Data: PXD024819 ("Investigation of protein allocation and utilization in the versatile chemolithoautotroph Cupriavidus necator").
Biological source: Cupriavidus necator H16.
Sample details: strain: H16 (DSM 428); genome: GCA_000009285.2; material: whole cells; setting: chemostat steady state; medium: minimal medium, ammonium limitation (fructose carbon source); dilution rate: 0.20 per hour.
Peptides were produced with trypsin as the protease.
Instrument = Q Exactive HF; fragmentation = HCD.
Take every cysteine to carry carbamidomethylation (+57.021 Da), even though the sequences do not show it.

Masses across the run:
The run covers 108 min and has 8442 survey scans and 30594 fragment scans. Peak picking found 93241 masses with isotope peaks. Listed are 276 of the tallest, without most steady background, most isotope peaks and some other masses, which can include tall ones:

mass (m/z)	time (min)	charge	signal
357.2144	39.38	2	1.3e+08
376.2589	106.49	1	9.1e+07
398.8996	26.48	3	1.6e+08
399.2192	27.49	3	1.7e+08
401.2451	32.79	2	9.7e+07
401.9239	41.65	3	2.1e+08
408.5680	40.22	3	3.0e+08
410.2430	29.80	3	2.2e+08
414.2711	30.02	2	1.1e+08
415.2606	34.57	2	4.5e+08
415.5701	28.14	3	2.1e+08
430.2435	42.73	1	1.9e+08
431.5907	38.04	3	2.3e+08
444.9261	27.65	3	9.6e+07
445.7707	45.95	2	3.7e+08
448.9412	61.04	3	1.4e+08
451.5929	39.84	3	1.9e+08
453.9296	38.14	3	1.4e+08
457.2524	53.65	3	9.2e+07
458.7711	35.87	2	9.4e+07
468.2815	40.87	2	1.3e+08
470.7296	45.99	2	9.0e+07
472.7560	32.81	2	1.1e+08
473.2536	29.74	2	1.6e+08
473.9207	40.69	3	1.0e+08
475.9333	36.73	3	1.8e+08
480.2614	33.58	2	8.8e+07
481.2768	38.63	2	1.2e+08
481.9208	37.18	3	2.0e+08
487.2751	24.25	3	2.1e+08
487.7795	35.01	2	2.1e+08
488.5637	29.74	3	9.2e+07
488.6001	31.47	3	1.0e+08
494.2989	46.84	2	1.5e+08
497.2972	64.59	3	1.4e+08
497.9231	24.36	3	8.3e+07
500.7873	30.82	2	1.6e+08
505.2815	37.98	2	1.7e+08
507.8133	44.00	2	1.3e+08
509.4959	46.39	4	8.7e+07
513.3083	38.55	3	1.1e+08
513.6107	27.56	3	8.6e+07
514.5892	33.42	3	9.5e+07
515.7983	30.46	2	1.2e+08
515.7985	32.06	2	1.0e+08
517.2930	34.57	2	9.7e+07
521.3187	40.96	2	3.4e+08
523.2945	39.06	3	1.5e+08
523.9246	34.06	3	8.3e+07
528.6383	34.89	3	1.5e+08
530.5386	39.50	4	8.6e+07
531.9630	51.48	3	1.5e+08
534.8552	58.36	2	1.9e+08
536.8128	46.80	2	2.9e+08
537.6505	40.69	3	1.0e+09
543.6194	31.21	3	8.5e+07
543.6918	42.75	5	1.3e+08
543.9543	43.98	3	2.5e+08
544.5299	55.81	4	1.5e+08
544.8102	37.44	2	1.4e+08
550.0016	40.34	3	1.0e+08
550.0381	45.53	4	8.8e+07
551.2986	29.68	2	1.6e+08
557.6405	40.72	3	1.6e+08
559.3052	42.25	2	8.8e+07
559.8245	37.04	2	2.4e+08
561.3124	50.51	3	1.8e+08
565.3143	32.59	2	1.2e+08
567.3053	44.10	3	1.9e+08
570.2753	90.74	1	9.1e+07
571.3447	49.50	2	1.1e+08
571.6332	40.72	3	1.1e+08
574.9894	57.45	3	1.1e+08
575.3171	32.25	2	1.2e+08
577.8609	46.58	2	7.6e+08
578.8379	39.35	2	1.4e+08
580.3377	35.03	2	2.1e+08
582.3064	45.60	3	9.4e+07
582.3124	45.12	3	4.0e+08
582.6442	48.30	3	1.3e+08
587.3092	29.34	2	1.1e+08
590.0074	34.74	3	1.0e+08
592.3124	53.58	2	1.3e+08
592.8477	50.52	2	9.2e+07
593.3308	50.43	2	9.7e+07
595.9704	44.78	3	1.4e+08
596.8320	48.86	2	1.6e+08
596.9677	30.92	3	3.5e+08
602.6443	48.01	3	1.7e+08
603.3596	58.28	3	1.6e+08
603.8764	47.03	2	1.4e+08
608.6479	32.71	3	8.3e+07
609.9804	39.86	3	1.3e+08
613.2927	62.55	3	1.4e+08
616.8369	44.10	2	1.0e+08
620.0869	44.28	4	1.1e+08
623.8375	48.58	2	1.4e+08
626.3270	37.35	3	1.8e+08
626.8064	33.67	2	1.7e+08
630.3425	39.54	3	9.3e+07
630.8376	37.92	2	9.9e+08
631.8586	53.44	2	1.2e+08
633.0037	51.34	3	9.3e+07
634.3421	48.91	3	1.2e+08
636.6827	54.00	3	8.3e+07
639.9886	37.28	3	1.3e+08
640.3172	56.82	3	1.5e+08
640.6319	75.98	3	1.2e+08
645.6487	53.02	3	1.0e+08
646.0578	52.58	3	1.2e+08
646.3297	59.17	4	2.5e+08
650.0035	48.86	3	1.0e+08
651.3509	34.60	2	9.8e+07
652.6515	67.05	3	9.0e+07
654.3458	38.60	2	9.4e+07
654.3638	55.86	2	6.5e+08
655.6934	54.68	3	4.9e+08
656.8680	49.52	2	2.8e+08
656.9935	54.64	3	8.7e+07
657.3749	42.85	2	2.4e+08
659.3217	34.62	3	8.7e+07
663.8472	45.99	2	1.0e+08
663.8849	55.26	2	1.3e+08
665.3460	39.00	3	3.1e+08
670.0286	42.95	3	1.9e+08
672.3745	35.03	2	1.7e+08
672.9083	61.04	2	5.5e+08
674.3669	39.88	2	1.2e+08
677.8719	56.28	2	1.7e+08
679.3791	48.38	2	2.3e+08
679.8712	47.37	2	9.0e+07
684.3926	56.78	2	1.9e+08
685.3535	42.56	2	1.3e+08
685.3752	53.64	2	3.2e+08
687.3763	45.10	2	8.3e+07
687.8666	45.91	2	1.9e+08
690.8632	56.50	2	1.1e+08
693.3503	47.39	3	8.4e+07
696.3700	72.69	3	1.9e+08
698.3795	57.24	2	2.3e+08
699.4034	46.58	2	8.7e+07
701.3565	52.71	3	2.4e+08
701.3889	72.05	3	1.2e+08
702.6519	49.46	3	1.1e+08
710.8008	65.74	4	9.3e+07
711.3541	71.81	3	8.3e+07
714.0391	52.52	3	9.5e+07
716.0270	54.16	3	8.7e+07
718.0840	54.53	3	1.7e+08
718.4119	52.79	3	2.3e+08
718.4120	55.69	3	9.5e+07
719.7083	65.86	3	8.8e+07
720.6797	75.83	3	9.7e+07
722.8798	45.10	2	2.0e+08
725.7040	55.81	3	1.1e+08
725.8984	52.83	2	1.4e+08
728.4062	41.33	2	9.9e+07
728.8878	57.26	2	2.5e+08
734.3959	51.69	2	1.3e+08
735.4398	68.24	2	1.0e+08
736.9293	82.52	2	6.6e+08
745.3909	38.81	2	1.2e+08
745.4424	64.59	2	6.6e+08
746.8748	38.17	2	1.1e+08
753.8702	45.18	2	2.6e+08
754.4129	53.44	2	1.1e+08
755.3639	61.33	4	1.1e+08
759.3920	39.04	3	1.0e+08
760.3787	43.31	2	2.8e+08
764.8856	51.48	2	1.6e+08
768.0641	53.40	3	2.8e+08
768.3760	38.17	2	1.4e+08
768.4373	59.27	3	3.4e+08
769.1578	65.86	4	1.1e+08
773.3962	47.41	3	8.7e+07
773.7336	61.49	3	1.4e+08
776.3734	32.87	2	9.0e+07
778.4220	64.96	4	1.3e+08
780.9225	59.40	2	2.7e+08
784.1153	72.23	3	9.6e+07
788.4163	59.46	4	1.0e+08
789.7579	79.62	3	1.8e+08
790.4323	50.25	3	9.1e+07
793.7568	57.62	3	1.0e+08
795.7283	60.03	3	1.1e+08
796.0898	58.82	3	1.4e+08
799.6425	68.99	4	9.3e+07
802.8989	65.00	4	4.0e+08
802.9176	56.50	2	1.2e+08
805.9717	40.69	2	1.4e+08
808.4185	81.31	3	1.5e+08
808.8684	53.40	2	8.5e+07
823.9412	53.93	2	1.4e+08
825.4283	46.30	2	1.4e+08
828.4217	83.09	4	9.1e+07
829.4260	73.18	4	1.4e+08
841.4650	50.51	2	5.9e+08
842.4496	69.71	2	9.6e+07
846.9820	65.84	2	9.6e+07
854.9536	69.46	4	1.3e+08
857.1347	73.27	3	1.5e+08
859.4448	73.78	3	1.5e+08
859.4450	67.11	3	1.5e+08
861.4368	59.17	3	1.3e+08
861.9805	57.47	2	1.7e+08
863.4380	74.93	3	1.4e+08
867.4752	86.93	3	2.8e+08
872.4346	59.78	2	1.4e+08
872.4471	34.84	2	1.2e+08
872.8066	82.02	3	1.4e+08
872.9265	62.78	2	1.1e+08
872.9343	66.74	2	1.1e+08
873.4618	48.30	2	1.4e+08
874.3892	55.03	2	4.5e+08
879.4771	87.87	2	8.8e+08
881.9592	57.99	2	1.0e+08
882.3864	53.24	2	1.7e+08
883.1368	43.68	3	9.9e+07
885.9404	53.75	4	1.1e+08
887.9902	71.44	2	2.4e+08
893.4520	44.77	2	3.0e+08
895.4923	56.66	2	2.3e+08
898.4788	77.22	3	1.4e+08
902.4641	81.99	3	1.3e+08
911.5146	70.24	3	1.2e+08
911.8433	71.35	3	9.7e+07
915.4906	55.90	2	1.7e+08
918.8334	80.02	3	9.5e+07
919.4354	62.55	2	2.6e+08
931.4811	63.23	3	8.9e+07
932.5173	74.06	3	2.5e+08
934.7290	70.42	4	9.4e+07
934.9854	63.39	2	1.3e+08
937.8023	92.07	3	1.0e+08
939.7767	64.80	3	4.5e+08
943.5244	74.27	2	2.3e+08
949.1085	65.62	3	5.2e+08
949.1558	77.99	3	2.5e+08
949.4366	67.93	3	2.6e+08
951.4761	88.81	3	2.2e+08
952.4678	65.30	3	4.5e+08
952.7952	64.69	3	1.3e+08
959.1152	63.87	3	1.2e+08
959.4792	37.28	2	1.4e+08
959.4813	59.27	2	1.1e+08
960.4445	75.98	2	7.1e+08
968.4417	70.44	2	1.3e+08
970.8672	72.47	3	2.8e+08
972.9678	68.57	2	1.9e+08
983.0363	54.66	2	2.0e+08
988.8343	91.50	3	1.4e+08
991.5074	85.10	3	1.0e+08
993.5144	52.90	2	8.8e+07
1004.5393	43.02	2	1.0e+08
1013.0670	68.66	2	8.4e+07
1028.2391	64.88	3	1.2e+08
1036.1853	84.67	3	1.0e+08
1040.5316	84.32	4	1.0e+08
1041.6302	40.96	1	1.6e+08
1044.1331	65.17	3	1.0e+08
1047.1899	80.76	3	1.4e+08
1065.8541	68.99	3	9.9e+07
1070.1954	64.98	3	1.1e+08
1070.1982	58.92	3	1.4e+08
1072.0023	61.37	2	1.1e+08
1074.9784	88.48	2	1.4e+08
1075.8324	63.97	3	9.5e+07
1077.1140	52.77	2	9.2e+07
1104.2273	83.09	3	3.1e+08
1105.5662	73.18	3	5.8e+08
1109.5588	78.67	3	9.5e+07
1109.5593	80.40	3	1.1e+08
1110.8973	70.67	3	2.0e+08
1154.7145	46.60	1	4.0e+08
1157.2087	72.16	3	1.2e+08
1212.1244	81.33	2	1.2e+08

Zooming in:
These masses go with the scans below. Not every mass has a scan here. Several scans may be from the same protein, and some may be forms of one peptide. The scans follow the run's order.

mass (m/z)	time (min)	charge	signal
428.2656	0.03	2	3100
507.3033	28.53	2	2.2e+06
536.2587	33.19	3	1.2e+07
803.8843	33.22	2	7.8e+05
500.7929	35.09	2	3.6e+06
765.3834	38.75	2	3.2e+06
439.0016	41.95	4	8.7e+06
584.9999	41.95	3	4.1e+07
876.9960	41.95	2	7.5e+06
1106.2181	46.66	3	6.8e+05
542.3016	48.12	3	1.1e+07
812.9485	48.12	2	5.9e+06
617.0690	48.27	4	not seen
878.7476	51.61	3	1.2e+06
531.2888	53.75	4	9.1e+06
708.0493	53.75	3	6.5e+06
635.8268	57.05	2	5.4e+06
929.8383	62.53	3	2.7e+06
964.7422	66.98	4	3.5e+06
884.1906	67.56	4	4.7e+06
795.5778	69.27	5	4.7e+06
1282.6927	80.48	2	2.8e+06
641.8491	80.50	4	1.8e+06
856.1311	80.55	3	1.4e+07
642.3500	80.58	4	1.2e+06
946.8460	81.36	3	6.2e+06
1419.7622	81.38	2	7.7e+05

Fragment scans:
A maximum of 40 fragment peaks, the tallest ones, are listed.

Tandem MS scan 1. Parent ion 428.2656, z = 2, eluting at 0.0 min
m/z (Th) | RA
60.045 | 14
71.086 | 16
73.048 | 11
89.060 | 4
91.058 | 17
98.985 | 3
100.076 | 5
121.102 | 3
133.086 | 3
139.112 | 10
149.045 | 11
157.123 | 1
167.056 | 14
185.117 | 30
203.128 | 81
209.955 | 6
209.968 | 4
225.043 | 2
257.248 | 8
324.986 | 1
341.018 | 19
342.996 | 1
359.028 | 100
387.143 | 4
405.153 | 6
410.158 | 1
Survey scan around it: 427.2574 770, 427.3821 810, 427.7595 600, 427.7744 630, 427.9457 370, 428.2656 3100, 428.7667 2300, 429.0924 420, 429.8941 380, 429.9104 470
Peaks accounted for: nothing assigned
Hits: no confident match

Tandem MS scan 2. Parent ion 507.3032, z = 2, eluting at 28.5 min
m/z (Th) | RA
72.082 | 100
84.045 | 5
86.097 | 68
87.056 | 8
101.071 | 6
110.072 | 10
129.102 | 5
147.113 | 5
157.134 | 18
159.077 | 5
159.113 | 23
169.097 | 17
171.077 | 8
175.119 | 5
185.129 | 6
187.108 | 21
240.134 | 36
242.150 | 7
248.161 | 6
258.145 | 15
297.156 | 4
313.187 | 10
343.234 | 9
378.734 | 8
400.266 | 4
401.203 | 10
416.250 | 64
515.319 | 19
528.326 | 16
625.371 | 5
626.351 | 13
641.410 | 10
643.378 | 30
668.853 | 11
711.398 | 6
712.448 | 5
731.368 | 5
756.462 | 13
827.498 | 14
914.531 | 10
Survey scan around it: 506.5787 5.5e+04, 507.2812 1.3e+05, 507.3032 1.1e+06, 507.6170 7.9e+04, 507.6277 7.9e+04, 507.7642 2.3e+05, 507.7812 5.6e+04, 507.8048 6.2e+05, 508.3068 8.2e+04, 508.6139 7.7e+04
Peaks accounted for:
- 147.113: y1+
- 248.161: y2+
- 416.250: y4+
- 515.319: y5+
- 643.378: y6+
- 756.462: y7+
- 378.734: y7++
- 827.498: y8+
- 914.531: y9+
- 187.108: b2+
- 258.145: b3+
- 129.102: y1-H2O+
- 625.371: y6-H2O+
- 626.351: y6-NH3+
- 313.187: y6-H2O++
- 169.097: b2-H2O+
- 240.134: b3-H2O+
- 159.113: a2+
- 157.134: internal AI-CO
- 159.077: internal SA
- 185.129: internal AI
- 242.150: internal IQ
- 72.082: immonium V
- 84.045: immonium Q-NH3
- 86.097: immonium L/I
- 101.071: immonium Q
Hits:
1. VSAIQVPATK	0.99

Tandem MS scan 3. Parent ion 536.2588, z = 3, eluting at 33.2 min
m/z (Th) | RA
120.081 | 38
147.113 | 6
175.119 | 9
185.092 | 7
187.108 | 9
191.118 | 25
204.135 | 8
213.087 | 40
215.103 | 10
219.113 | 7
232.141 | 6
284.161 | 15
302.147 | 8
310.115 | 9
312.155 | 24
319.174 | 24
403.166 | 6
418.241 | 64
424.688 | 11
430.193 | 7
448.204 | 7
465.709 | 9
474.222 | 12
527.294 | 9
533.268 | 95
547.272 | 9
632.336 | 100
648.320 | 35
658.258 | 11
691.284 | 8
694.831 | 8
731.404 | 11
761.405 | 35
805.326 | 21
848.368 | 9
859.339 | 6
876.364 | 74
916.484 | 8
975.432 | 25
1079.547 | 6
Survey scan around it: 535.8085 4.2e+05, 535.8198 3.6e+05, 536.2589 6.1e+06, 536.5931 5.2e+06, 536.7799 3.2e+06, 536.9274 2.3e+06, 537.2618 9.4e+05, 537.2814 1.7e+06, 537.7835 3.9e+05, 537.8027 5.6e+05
Peaks accounted for:
- 175.119: y1+
- 232.141: y2+
- 319.174: y3+
- 418.241: y4+
- 533.268: y5+
- 632.336: y6+
- 731.404: y7+
- 916.484: y9+
- 1079.547: y10+
- 694.831: y13++
- 219.113: b2+
- 691.284: b6+
- 805.326: b7+
- 403.166: b7++
- 876.364: b8+
- 975.432: b9+
- 302.147: y3-NH3+
- 859.339: b8-NH3+
- 191.118: a2+
- 848.368: a8+
- 187.108: internal VS
- 215.103: internal VD
- 310.115: internal DGH
- 120.081: immonium F
Hits:
1. AFDGHYNAVVDVSGR	0.99

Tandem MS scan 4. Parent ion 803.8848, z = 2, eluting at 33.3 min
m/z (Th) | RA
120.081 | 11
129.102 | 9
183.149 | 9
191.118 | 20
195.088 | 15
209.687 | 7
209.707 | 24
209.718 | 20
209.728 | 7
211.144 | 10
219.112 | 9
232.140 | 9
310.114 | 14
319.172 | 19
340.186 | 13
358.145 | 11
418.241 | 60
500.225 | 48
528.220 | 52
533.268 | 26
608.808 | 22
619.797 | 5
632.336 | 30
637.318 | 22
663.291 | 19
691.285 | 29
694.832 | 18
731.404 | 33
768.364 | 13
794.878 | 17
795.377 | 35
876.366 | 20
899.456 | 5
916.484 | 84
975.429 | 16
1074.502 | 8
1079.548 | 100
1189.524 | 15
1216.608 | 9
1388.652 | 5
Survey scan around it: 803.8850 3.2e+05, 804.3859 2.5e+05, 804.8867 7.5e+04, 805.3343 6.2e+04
Same neutral mass as scan 3, at another charge and at about the same time. The peaks in common include that scan's y3+, y4+, y5+, y6+, y7+, y9+, y10+ and y13++.
Peaks accounted for:
- 232.140: y2+
- 319.172: y3+
- 418.241: y4+
- 533.268: y5+
- 632.336: y6+
- 731.404: y7+
- 916.484: y9+
- 1079.548: y10+
- 1216.608: y11+
- 608.808: y11++
- 637.318: y12++
- 1388.652: y13+
- 694.832: y13++
- 768.364: y14++
- 219.112: b2+
- 528.220: b5+
- 691.285: b6+
- 876.366: b8+
- 975.429: b9+
- 1074.502: b10+
- 1189.524: b11+
- 899.456: y9-NH3+
- 191.118: a2+
- 500.225: a5+
- 663.291: a6+
- 794.878: prec-H2O++
- 795.377: prec-NH3++
- 195.088: internal GH
- 310.114: internal DGH
- 120.081: immonium F
Hits:
1. AFDGHYNAVVDVSGR	0.99

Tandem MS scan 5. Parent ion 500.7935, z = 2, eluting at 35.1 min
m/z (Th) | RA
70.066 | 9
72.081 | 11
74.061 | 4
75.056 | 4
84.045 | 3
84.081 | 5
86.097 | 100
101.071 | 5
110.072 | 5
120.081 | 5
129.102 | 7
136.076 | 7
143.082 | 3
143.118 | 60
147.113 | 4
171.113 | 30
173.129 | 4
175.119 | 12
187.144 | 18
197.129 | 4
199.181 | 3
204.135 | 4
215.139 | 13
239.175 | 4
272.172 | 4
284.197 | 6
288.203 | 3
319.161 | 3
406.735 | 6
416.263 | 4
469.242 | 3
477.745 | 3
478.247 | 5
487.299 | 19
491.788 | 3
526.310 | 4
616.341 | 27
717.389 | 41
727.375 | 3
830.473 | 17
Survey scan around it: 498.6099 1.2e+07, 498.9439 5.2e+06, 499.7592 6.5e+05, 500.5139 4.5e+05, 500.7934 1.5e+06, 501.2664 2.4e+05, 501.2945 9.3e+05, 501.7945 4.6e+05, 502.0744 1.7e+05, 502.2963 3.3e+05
Peaks accounted for:
- 175.119: y1+
- 288.203: y2+
- 416.263: y3+
- 487.299: y4+
- 616.341: y5+
- 717.389: y6+
- 830.473: y7+
- 171.113: b2+
- 284.197: b3+
- 406.735: y7-H2O++
- 143.118: a2+
- 491.788: prec-H2O++
- 187.144: internal LT-CO
- 197.129: internal LT-H2O
- 215.139: internal LT
- 74.061: immonium T
- 84.045: immonium E-H2O
- 86.097: immonium L/I
- 101.071: immonium Q
Hits:
1. GILTEAQIR	0.99

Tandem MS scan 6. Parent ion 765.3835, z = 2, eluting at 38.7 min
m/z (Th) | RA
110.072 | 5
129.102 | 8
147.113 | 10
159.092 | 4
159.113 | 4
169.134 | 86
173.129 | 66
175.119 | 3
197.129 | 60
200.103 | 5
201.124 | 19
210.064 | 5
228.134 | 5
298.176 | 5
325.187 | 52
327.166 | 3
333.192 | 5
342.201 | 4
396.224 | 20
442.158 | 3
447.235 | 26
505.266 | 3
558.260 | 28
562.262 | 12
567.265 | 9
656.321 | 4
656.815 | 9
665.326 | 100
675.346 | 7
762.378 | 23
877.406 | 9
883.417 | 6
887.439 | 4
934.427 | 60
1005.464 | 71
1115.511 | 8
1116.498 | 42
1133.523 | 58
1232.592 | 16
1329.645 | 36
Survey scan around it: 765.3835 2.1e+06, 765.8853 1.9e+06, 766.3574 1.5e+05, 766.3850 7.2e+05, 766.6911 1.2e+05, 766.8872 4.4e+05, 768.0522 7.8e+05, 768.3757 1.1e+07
Peaks accounted for:
- 147.113: y1+
- 333.192: y2+
- 447.235: y4+
- 562.262: y5+
- 675.346: y6+
- 762.378: y7+
- 877.406: y8+
- 934.427: y9+
- 1005.464: y10+
- 1133.523: y11+
- 567.265: y11++
- 1232.592: y12+
- 1329.645: y13+
- 665.326: y13++
- 201.124: b2+
- 298.176: b3+
- 129.102: y1-H2O+
- 1115.511: y11-H2O+
- 1116.498: y11-NH3+
- 558.260: y11-H2O++
- 656.321: y13-H2O++
- 656.815: y13-NH3++
- 173.129: a2+
- 169.134: internal VP-CO
- 197.129: internal VP
- 200.103: internal QA
- 228.134: internal VQ
- 325.187: internal PVQ
- 396.224: internal PVQA
- 159.092: immonium W
Hits:
1. TVPVQAGDSLDGGWK	0.99

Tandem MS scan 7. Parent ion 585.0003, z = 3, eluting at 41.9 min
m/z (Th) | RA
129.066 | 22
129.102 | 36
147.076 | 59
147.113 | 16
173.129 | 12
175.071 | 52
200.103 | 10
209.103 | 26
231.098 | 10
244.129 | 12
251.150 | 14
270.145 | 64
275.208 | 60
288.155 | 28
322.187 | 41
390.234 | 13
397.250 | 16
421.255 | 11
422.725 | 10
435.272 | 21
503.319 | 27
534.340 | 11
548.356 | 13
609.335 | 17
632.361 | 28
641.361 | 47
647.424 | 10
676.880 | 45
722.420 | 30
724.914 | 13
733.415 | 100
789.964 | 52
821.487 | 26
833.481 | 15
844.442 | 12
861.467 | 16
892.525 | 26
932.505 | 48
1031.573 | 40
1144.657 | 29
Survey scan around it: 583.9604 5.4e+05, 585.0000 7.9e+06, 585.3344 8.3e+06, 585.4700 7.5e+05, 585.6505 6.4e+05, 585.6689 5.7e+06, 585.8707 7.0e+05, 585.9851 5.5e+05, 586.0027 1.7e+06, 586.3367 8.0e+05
Peaks accounted for:
- 147.113: y1+
- 275.208: y2+
- 390.234: y3+
- 503.319: y4+
- 632.361: y5+
- 733.415: y6+
- 861.467: y7+
- 932.505: y8+
- 1031.573: y9+
- 1144.657: y10+
- 641.361: y11++
- 676.880: y12++
- 789.964: y14++
- 833.481: y15++
- 175.071: b2+
- 288.155: b3+
- 609.335: b6+
- 722.420: b7+
- 821.487: b8+
- 892.525: b9+
- 129.102: y1-H2O+
- 844.442: y7-NH3+
- 422.725: y7-NH3++
- 724.914: y13-NH3++
- 270.145: b3-H2O+
- 147.076: a2+
- 200.103: internal AQ
- 209.103: internal AH
- 231.098: internal TE
- 244.129: internal DK
- 251.150: internal HL
- 322.187: internal LAH
- 421.255: internal AHLV
- 435.272: internal LLAH
Hits:
1. SSLLAHLVAQTELDKK	0.99

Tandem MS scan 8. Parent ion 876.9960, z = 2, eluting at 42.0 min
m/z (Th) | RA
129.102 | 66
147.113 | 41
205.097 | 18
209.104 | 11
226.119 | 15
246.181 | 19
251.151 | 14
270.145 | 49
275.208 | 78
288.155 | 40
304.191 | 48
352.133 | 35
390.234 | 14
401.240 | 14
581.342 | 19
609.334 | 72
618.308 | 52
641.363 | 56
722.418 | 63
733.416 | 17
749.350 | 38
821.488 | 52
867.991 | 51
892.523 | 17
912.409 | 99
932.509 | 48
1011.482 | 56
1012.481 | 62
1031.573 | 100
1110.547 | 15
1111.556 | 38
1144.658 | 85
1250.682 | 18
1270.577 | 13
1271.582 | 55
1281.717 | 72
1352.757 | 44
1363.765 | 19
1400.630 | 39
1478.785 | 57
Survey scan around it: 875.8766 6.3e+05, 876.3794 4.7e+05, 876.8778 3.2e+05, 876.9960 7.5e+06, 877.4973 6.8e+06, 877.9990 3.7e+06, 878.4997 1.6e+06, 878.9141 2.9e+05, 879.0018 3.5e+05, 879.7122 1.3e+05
Same neutral mass as scan 7, at another charge and at about the same time. The peaks in common include that scan's y1+, y2+, y3+, y6+, y8+, y9+, y10+ and y11++.
Peaks accounted for:
- 147.113: y1+
- 275.208: y2+
- 390.234: y3+
- 733.416: y6+
- 932.509: y8+
- 1031.573: y9+
- 1144.658: y10+
- 1281.717: y11+
- 641.363: y11++
- 1352.757: y12+
- 288.155: b3+
- 401.240: b4+
- 609.334: b6+
- 722.418: b7+
- 821.488: b8+
- 892.523: b9+
- 1250.682: b12+
- 1363.765: b13+
- 1478.785: b14+
- 129.102: y1-H2O+
- 270.145: b3-H2O+
- 581.342: a6+
- 867.991: prec-H2O++
- 209.104: internal AH
- 251.151: internal HL
Hits:
1. SSLLAHLVAQTELDKK	0.99

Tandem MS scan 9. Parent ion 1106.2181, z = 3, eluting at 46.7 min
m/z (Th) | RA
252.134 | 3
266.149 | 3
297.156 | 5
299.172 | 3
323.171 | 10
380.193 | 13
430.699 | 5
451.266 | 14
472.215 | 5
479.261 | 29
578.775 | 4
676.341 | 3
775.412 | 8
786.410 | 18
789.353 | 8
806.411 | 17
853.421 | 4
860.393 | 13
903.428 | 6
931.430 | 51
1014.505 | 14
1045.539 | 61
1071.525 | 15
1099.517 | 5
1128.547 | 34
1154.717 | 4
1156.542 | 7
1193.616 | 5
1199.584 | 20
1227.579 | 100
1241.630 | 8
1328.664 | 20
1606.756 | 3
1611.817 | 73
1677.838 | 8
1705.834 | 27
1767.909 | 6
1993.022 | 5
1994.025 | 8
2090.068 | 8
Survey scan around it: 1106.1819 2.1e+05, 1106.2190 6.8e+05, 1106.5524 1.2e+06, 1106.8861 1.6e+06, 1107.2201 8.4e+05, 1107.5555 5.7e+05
Peaks accounted for:
- 266.149: y5++
- 786.410: y8+
- 1014.505: y10+
- 1071.525: y11+
- 1128.547: y12+
- 1241.630: y13+
- 1328.664: y14+
- 1611.817: y17+
- 806.411: y17++
- 1767.909: y19+
- 1993.022: y22+
- 2090.068: y23+
- 1045.539: y23++
- 1193.616: y27++
- 472.215: b4+
- 789.353: b7+
- 860.393: b8+
- 430.699: b8++
- 931.430: b9+
- 1099.517: b11+
- 1156.542: b12+
- 578.775: b12++
- 1227.579: b13+
- 1606.756: b18+
- 1705.834: b19+
- 853.421: b19++
- 1199.584: a13+
- 1677.838: a19+
- 252.134: internal PPG
- 297.156: internal APAG
- 323.171: internal GAPP
- 380.193: internal PPGAG
- 479.261: internal PPGAGV
- 1994.025: y22+ 13C
Hits:
1. RAEDSMVAAPAGAPPGAGVPSVSLGGPMPTGGVAER	0.99

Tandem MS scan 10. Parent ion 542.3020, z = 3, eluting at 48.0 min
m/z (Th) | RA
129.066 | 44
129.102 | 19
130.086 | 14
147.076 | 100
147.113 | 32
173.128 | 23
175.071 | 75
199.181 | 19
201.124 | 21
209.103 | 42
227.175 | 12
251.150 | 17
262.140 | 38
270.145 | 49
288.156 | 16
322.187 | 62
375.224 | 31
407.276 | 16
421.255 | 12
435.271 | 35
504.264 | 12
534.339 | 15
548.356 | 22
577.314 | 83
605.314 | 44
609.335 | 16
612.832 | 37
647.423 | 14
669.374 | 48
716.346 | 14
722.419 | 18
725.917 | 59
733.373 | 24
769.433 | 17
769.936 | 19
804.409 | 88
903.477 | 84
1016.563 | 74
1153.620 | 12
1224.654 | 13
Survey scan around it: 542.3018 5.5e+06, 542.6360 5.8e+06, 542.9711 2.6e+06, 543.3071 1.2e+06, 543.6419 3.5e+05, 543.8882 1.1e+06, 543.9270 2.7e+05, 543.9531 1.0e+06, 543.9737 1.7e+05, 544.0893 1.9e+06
Compared with scan 8, this peptide measures about 128.09 Da lighter. Recurring here: that scan's b3+, b6+, b7+ and y1+. Shifted by that mass: that scan's y3+ to 262.140 (y2+ here), y6+ to 605.314 (y5+ here), y8+ to 804.409 (y7+ here), y9+ to 903.477 (y8+ here), y10+ to 1016.563 (y9+ here).
Peaks accounted for:
- 147.113: y1+
- 262.140: y2+
- 375.224: y3+
- 504.264: y4+
- 605.314: y5+
- 733.373: y6+
- 804.409: y7+
- 903.477: y8+
- 1016.563: y9+
- 1153.620: y10+
- 577.314: y10++
- 1224.654: y11+
- 612.832: y11++
- 669.374: y12++
- 725.917: y13++
- 769.433: y14++
- 175.071: b2+
- 288.156: b3+
- 609.335: b6+
- 722.419: b7+
- 129.102: y1-H2O+
- 130.086: y1-NH3+
- 716.346: y6-NH3+
- 270.145: b3-H2O+
- 147.076: a2+
- 173.128: internal SL-CO
- 199.181: internal LL-CO
- 201.124: internal SL
- 209.103: internal AH
- 227.175: internal LL
- 251.150: internal HL
- 322.187: internal LAH
- 421.255: internal AHLV
- 435.271: internal LLAH
- 769.936: y14++ 13C
Hits:
1. SSLLAHLVAQTELDK	0.99

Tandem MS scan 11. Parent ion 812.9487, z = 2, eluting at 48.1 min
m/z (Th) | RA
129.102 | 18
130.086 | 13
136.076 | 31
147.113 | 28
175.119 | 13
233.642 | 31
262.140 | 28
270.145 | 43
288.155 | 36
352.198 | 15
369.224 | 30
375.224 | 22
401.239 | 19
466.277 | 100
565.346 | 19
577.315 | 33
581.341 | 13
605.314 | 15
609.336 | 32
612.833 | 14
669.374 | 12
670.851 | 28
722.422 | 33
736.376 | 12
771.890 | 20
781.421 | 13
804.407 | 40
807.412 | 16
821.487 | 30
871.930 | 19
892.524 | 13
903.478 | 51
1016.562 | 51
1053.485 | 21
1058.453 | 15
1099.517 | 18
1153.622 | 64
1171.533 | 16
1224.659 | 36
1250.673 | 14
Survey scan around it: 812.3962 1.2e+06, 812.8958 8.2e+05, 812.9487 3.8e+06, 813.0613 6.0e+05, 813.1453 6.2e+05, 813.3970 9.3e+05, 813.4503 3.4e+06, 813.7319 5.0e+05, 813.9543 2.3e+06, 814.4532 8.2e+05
The same neutral mass as scan 10, in a different charge state and at about the same time. Shared peaks include that scan's y7+, y8+, y9+, y10+, y10++, y11+, y11++ and y12++.
Peaks accounted for:
- 147.113: y1+
- 262.140: y2+
- 375.224: y3+
- 605.314: y5+
- 804.407: y7+
- 903.478: y8+
- 1016.562: y9+
- 1153.622: y10+
- 577.315: y10++
- 1224.659: y11+
- 612.833: y11++
- 669.374: y12++
- 288.155: b3+
- 401.239: b4+
- 609.336: b6+
- 722.422: b7+
- 821.487: b8+
- 892.524: b9+
- 1250.673: b12+
- 129.102: y1-H2O+
- 130.086: y1-NH3+
- 270.145: b3-H2O+
- 581.341: a6+
Hits:
1. SSLLAHLVAQTELDK	0.99

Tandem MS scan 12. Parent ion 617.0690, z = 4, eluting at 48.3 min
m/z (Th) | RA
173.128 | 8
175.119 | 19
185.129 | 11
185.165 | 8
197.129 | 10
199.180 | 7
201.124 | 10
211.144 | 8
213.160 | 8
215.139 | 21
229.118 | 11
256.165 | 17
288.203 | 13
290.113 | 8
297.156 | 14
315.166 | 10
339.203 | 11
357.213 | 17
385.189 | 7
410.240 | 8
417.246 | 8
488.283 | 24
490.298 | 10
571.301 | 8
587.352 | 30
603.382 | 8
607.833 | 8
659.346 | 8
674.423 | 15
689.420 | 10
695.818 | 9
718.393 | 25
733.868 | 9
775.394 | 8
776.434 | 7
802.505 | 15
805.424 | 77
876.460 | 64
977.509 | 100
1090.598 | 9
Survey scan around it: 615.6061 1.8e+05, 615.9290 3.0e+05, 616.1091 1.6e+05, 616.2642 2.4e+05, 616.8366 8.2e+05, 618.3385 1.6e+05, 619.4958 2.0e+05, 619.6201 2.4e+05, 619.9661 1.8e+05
Peaks accounted for:
- 733.868: y12++
- 571.301: b5+
- 718.393: b13-H2O++
Hits:
1. AM[+15.9949]RPVIDTVDLLLDLHSM[+15.9949]HEK	0.50
2. TLYNRLEDYAARGELPEWLR	0.20
The fragments do not clearly separate these candidates.

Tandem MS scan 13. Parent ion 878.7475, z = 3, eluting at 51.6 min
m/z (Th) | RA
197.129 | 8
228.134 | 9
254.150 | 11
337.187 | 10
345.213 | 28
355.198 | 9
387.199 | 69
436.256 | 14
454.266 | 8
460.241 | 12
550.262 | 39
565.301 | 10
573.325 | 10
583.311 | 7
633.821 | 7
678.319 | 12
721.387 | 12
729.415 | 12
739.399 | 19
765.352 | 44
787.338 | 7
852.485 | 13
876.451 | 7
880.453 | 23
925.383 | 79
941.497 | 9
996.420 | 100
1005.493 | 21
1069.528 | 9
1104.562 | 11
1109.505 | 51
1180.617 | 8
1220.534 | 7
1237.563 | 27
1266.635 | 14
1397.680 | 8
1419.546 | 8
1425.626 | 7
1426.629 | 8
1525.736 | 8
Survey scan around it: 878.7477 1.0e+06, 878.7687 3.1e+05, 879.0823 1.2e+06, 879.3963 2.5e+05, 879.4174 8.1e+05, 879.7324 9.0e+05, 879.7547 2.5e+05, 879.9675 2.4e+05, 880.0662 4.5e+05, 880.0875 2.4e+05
Peaks accounted for:
- 387.199: y3+
- 550.262: y4+
- 678.319: y5+
- 765.352: y6+
- 925.383: y7+
- 996.420: y8+
- 1109.505: y9+
- 1237.563: y10+
- 1425.626: y12+
- 254.150: b3+
- 355.198: b4+
- 454.266: b5+
- 583.311: b6+
- 739.399: b8+
- 852.485: b9+
- 1266.635: b13+
- 1397.680: b14+
- 1525.736: b15+
- 1220.534: y10-NH3+
- 337.187: b4-H2O+
- 436.256: b5-H2O+
- 565.301: b6-H2O+
- 721.387: b8-H2O+
- 197.129: internal PV
- 228.134: internal LN
- 1426.629: y12+ 13C
Hits:
1. GPVTVEGVLNQDGMQLACSQYPDR	0.99
Likely interfering peptide: GNYGYNAASGEYGDLVEM[+15.9949]GVLDPTK, charge 3, m/z 879.40; its peaks: y3+ 345.213, y4+ 460.241, y5+ 573.325, y7+ 729.415, y8+ 876.451, y9+ 1005.493, y10+ 1104.562, b14+ 1419.546

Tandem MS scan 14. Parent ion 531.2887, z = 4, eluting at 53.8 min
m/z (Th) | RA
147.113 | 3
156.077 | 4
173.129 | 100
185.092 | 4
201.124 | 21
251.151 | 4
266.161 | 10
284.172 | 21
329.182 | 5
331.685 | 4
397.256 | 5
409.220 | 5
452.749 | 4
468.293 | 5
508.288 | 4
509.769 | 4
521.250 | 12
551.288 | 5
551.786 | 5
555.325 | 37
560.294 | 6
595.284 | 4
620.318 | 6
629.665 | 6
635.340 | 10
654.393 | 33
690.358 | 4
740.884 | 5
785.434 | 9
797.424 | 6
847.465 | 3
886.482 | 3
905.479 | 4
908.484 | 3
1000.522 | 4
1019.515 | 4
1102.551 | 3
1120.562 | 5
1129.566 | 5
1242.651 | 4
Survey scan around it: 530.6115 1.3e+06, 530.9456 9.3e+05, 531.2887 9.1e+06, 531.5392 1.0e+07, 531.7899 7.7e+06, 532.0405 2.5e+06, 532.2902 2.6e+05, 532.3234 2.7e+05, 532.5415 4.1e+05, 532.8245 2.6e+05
Peaks accounted for:
- 147.113: y1+
- 284.172: y2+
- 397.256: y3+
- 468.293: y4+
- 555.325: y5+
- 654.393: y6+
- 785.434: y7+
- 886.482: y8+
- 1000.522: y9+
- 1129.566: y10+
- 1242.651: y11+
- 690.358: y12++
- 740.884: y13++
- 797.424: y14++
- 201.124: b2+
- 329.182: b3+
- 266.161: y2-H2O+
- 173.129: a2+
- 251.151: internal HL
- 409.220: internal SAIH
Hits:
1. TVQTVLTHLENTMVSAIHK	0.99

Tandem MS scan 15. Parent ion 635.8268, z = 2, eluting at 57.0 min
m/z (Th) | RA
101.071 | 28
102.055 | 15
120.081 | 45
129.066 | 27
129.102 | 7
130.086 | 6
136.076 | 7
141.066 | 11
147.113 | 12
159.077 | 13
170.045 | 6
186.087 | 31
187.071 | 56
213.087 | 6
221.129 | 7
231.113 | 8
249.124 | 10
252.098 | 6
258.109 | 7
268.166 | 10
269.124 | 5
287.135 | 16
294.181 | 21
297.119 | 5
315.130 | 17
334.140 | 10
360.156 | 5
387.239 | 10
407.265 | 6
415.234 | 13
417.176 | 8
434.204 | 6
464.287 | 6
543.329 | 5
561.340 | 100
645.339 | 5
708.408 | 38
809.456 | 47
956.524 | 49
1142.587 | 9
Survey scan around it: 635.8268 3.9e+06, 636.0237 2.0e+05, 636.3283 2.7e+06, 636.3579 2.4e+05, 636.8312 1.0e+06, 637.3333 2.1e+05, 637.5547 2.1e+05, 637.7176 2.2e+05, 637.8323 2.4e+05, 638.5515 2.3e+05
Peaks accounted for:
- 147.113: y1+
- 294.181: y2+
- 407.265: y3+
- 464.287: y4+
- 561.340: y5+
- 708.408: y6+
- 809.456: y7+
- 956.524: y8+
- 1142.587: y10+
- 129.066: b2+
- 186.087: b3+
- 315.130: b4+
- 129.102: y1-H2O+
- 130.086: y1-NH3+
- 297.119: b4-H2O+
- 101.071: a2+
- 287.135: a4+
- 159.077: internal GE-CO
- 187.071: internal GE
- 221.129: internal FT-CO
- 231.113: internal FT-H2O
- 249.124: internal FT
- 258.109: internal AGE
- 268.166: internal PGL
- 334.140: internal GEF
- 415.234: internal FPGL
- 102.055: immonium E
- 120.081: immonium F
Hits:
1. GAGEFTFPGLFK	0.99

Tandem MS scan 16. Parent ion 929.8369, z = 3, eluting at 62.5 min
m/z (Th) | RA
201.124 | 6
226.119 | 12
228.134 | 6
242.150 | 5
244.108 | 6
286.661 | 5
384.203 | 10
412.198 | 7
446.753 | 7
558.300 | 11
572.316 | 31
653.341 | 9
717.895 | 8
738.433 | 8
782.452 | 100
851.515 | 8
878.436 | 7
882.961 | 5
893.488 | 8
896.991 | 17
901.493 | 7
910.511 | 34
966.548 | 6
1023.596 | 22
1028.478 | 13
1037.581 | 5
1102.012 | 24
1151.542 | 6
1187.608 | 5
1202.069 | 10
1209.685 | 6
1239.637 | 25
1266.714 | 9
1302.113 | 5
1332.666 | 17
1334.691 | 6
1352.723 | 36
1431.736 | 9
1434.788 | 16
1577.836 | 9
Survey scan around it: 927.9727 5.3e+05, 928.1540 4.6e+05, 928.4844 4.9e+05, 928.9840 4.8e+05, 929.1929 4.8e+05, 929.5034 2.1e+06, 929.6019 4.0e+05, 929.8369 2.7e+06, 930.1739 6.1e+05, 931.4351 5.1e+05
Peaks accounted for:
- 572.316: y5+
- 286.661: y5++
- 782.452: y7+
- 910.511: y8+
- 1023.596: y9+
- 1209.685: y10+
- 1434.788: y13+
- 717.895: y13++
- 738.433: b7+
- 851.515: b8+
- 966.548: b9+
- 1037.581: b10+
- 1239.637: b12+
- 1352.723: b13+
- 1577.836: b16+
- 893.488: y8-NH3+
- 446.753: y8-H2O++
- 226.119: internal QP
- 228.134: internal AGV
- 242.150: internal LQ
- 244.108: internal GW
- 412.198: internal PAGW
- 653.341: internal PAGWLQ
Hits:
1. FLLHAGVIDASDLPAGWLQPLPATQR as its M+1 isotope	0.90

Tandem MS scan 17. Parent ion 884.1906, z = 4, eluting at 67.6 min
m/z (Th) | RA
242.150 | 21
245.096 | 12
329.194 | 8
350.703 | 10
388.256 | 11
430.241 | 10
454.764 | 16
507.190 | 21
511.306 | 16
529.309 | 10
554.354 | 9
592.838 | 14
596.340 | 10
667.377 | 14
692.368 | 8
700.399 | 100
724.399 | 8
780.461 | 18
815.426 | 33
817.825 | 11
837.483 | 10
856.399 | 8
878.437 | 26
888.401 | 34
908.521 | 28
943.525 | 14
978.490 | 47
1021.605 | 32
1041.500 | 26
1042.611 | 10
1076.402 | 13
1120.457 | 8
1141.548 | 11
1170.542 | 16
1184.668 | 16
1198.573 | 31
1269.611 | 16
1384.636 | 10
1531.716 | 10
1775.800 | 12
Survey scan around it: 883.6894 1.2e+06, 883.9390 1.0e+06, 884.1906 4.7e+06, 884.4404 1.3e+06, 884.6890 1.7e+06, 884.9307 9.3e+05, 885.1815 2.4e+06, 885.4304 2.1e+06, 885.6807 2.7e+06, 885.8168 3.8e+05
Peaks accounted for: nothing assigned
Hits: not identified

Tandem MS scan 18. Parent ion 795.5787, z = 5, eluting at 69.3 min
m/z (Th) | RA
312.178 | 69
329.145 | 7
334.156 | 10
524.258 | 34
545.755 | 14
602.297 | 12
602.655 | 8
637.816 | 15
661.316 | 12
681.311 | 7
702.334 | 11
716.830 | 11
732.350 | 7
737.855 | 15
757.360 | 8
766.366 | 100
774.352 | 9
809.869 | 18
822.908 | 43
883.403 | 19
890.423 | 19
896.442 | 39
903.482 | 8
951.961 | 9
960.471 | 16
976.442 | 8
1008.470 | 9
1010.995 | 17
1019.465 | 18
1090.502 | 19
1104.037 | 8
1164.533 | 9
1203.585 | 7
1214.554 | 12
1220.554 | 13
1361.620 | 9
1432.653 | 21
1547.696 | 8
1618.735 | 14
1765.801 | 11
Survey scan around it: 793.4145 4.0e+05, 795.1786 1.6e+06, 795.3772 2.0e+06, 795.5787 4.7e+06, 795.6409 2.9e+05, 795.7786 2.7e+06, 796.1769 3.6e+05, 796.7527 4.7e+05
Peaks accounted for:
- 312.178: y2+
- 524.258: y4+
- 661.316: y5+
- 732.350: y6+
- 890.423: y8+
- 1019.465: y9+
- 1090.502: y10+
- 545.755: y10++
- 1203.585: y11+
- 602.297: y11++
- 637.816: y12++
- 702.334: y13++
- 737.855: y14++
- 766.366: y15++
- 822.908: y16++
- 896.442: y17++
- 960.471: y18++
- 1010.995: y19++
- 1104.037: y20++
- 1361.620: b13+
- 681.311: b13++
- 1432.653: b14+
- 716.830: b14++
- 1618.735: b15+
- 809.869: b15++
- 1765.801: b16+
- 883.403: b16++
- 976.442: b17++
- 1164.533: b20++
- 757.360: y15-H2O++
- 951.961: y18-NH3++
- 329.145: internal GAEA
- 334.156: internal WF
Hits:
1. AFADGPGLTRDEMAWFWTQFIGAEALAEGTAHPDHR as its M+2 isotope	0.99

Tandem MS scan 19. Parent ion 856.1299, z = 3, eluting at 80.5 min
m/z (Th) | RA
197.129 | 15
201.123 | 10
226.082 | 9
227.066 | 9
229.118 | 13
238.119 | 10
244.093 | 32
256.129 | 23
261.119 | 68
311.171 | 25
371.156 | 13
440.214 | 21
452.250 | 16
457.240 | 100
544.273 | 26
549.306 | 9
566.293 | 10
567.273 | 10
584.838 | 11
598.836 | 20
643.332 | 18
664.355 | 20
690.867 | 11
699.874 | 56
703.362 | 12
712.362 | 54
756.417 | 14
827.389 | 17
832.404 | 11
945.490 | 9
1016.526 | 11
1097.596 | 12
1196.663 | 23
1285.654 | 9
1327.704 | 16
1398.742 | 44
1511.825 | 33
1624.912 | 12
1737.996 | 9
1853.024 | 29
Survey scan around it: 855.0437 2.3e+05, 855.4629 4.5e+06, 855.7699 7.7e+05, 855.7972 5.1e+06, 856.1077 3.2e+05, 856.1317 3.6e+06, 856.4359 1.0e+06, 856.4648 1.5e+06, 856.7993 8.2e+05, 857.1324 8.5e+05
Peaks accounted for:
- 261.119: y2+
- 457.240: y4+
- 544.273: y5+
- 712.362: y7+
- 827.389: y8+
- 1097.596: b10+
- 549.306: b10++
- 1196.663: b11+
- 598.836: b11++
- 1327.704: b12+
- 664.355: b12++
- 1398.742: b13+
- 699.874: b13++
- 1511.825: b14+
- 756.417: b14++
- 1624.912: b15+
- 1737.996: b16+
- 1853.024: b17+
- 244.093: y2-NH3+
- 440.214: y4-NH3+
- 690.867: b13-H2O++
- 197.129: internal PV
- 201.123: internal LD-CO
- 229.118: internal LD
- 238.119: internal PAS-H2O
- 256.129: internal PAS
- 311.171: internal PVN
- 371.156: internal DPAS
- 452.250: internal PASPV
- 566.293: internal PASPVN
Hits:
1. GILTEAQIRDVMALLLDPASPVNQ as its M+2 isotope	0.90

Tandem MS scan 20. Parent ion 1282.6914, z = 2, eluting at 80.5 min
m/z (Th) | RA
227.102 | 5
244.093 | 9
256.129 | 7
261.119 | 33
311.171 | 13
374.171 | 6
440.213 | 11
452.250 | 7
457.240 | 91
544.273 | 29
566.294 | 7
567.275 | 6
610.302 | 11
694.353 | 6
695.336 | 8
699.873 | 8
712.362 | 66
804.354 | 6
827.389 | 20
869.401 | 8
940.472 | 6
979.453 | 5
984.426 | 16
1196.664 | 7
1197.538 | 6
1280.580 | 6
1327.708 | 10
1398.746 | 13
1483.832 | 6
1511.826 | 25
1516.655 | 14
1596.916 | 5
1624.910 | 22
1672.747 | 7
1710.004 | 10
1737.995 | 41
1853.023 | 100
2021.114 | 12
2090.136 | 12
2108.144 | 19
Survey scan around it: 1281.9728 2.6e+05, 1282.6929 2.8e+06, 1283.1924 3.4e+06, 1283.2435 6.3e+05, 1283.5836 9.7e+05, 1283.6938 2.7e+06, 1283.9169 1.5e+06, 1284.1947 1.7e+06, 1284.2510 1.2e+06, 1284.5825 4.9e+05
Peaks accounted for:
- 261.119: y2+
- 457.240: y4+
- 544.273: y5+
- 712.362: y7+
- 827.389: y8+
- 940.472: y9+
- 1196.664: b11+
- 1327.708: b12+
- 1398.746: b13+
- 699.873: b13++
- 1511.826: b14+
- 1624.910: b15+
- 1737.995: b16+
- 1853.023: b17+
- 2021.114: b19+
- 2108.144: b20+
- 244.093: y2-NH3+
- 440.213: y4-NH3+
- 694.353: y7-H2O+
- 695.336: y7-NH3+
- 2090.136: b20-H2O+
- 1483.832: a14+
- 1596.916: a15+
- 1710.004: a16+
- 256.129: internal PAS
- 311.171: internal PVN
- 452.250: internal PASPV
- 566.294: internal PASPVN
Hits:
1. GILTEAQIRDVMALLLDPASPVNQ	0.90

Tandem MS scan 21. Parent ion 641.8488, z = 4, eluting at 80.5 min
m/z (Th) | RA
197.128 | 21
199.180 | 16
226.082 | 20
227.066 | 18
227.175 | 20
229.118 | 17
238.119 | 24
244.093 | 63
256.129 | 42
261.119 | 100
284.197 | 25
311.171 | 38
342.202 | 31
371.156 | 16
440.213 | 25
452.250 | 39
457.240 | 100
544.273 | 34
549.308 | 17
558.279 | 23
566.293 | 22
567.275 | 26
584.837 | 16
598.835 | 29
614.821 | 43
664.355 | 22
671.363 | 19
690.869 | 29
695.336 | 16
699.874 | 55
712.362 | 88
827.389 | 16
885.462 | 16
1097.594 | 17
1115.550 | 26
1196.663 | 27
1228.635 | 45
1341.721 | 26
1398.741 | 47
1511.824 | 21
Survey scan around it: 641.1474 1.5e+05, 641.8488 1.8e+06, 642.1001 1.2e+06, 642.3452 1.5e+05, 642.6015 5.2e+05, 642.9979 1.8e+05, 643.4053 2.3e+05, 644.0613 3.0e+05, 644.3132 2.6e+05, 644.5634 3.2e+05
The same neutral mass as scan 20, in a different charge state and at about the same time. The peaks in common include that scan's b13+, b13++, b14+, y2+, y4+, y5+, y7+ and y8+.
Peaks accounted for:
- 261.119: y2+
- 457.240: y4+
- 544.273: y5+
- 712.362: y7+
- 827.389: y8+
- 284.197: b3+
- 1097.594: b10+
- 1196.663: b11+
- 598.835: b11++
- 664.355: b12++
- 1398.741: b13+
- 699.874: b13++
- 1511.824: b14+
- 244.093: y2-NH3+
- 440.213: y4-NH3+
- 695.336: y7-NH3+
- 690.869: b13-H2O++
- 197.128: internal PV
- 199.180: internal IL-CO
- 227.175: internal IL
- 229.118: internal LD
- 238.119: internal PAS-H2O
- 256.129: internal PAS
- 311.171: internal PVN
- 342.202: internal LLD
- 371.156: internal DPAS
- 452.250: internal PASPV
- 566.293: internal PASPVN
Hits:
1. GILTEAQIRDVMALLLDPASPVNQ	0.90

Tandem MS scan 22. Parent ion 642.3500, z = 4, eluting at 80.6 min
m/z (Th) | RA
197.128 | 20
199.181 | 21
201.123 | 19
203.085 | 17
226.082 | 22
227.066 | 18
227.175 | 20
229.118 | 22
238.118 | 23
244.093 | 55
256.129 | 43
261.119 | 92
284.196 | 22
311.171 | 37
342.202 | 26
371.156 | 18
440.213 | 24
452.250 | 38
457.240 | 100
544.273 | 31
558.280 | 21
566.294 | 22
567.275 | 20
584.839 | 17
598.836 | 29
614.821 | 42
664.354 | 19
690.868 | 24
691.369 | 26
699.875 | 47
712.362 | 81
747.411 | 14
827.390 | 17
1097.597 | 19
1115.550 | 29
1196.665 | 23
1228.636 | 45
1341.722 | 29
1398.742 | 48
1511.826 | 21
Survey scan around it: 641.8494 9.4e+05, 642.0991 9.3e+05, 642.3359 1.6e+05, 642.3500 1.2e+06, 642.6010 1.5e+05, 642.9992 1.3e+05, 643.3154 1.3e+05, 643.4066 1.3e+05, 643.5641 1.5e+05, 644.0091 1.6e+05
Peaks accounted for:
- 261.119: y2+
- 457.240: y4+
- 544.273: y5+
- 712.362: y7+
- 827.390: y8+
- 284.196: b3+
- 1097.597: b10+
- 1196.665: b11+
- 598.836: b11++
- 664.354: b12++
- 1398.742: b13+
- 699.875: b13++
- 1511.826: b14+
- 244.093: y2-NH3+
- 440.213: y4-NH3+
- 690.868: b13-H2O++
- 747.411: b14-H2O++
- 197.128: internal PV
- 199.181: internal IL-CO
- 201.123: internal LD-CO
- 203.085: internal MA
- 227.175: internal IL
- 229.118: internal LD
- 238.118: internal PAS-H2O
- 256.129: internal PAS
- 311.171: internal PVN
- 342.202: internal LLD
- 371.156: internal DPAS
- 452.250: internal PASPV
- 566.294: internal PASPVN
- 691.369: b13-H2O++ 13C
Hits:
1. GILTEAQIRDVMALLLDPASPVNQ as its M+2 isotope	0.90

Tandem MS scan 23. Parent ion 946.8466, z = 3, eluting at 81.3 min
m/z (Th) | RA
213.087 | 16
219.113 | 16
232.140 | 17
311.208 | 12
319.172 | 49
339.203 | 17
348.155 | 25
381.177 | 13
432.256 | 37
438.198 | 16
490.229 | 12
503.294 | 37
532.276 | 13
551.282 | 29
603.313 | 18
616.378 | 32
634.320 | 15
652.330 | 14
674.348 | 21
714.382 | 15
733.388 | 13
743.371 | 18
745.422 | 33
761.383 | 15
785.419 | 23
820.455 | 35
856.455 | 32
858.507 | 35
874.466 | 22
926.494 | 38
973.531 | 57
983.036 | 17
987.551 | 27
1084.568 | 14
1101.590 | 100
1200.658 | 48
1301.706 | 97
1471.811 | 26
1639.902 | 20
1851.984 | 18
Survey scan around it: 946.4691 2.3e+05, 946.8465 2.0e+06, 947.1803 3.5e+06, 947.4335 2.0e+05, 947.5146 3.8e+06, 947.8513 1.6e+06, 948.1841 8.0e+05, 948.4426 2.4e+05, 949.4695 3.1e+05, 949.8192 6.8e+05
Peaks accounted for:
- 232.140: y2+
- 319.172: y3+
- 432.256: y4+
- 503.294: y5+
- 616.378: y6+
- 745.422: y7+
- 858.507: y8+
- 973.531: y9+
- 1101.590: y10+
- 1200.658: y11+
- 1301.706: y12+
- 1471.811: y14+
- 1639.902: y16+
- 820.455: y16++
- 1851.984: y18+
- 926.494: y18++
- 983.036: y19++
- 219.113: b2+
- 348.155: b3+
- 532.276: b5+
- 603.313: b6+
- 674.348: b7+
- 761.383: b8+
- 874.466: b9+
- 987.551: b10+
- 1084.568: y10-NH3+
- 743.371: b8-H2O+
- 856.455: b9-H2O+
- 733.388: a8+
- 213.087: internal PD
- 339.203: internal PAGI
- 381.177: internal PDPA
- 438.198: internal PDPAG
- 551.282: internal PDPAGI
Hits:
1. FAEIAAASLLPDPAGITVQDLELALSGR	0.99

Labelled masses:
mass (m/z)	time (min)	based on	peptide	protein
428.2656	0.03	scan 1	no label	-
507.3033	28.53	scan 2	VSAIQVPATK	PHG287
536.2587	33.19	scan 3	AFDGHYNAVVDVSGR	PHG350
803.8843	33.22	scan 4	AFDGHYNAVVDVSGR	PHG350
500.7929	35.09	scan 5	GILTEAQIR	soxX
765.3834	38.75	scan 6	TVPVQAGDSLDGGWK	PHG350
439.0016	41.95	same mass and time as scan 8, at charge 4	SSLLAHLVAQTELDKK	PHG287
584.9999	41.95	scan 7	SSLLAHLVAQTELDKK	PHG287
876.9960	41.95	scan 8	SSLLAHLVAQTELDKK	PHG287
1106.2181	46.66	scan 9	RAEDSMVAAPAGAPPGAGVPSVSLGGPMPTGGVAER	PHG350
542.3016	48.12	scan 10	SSLLAHLVAQTELDK	PHG287
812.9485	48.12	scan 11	SSLLAHLVAQTELDK	PHG287
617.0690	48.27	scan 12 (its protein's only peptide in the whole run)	AM[+15.9949]RPVIDTVDLLLDLHSM[+15.9949]HEK (only a guess)	Succinylglutamate desuccinylase (Q0KFH7), if the peptide is right (rests on one peptide)
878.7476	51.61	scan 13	GPVTVEGVLNQDGMQLACSQYPDR	soxX
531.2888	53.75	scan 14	TVQTVLTHLENTMVSAIHK	PHG287
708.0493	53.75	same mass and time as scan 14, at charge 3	TVQTVLTHLENTMVSAIHK	PHG287
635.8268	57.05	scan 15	GAGEFTFPGLFK	PHG287
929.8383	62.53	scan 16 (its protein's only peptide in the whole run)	FLLHAGVIDASDLPAGWLQPLPATQR as its M+1 isotope	Succinylglutamate desuccinylase (Q0KFH7) (rests on one peptide)
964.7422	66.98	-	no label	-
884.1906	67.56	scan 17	no label	-
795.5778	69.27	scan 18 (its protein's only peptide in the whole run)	AFADGPGLTRDEMAWFWTQFIGAEALAEGTAHPDHR as its M+2 isotope	Alpha/beta hydrolase (Q0K5N0) (rests on one peptide)
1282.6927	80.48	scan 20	GILTEAQIRDVMALLLDPASPVNQ	soxX
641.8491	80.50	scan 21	GILTEAQIRDVMALLLDPASPVNQ	soxX
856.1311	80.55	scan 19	GILTEAQIRDVMALLLDPASPVNQ as its M+2 isotope	soxX
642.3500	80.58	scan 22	GILTEAQIRDVMALLLDPASPVNQ as its M+2 isotope	soxX
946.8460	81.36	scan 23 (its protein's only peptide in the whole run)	FAEIAAASLLPDPAGITVQDLELALSGR	Alpha/beta hydrolase (Q0K5N0) (rests on one peptide)
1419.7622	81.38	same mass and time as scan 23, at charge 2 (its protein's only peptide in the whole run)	FAEIAAASLLPDPAGITVQDLELALSGR	Alpha/beta hydrolase (Q0K5N0) (rests on one peptide)

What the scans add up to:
- Scans 2, 7, 8, 10, 11, 14 and 15: 5 peptides of DNA-binding protein (PHG287, Q7WX55). These scans cover residues 53-87 and 89-110 of its 147 residues.
- Scans 3, 4, 6 and 9: 3 peptides of Type IV pilus biogenesis protein PilP (PHG350, Q7WWZ2). These scans cover residues 69-104 and 120-149 of its 171 residues.
- Scans 5, 13, 19, 20, 21 and 22: 3 peptides of Sulfur oxidation c-type cytochrome SoxX (soxX, Q0K5U8). These scans cover residues 56-79 and 197-220 of its 220 residues.
- Scans 18 and 23: 2 peptides of Alpha/beta hydrolase (H16_A3634, Q0K5N0). These scans cover residues 34-61 and 199-234 of its 316 residues.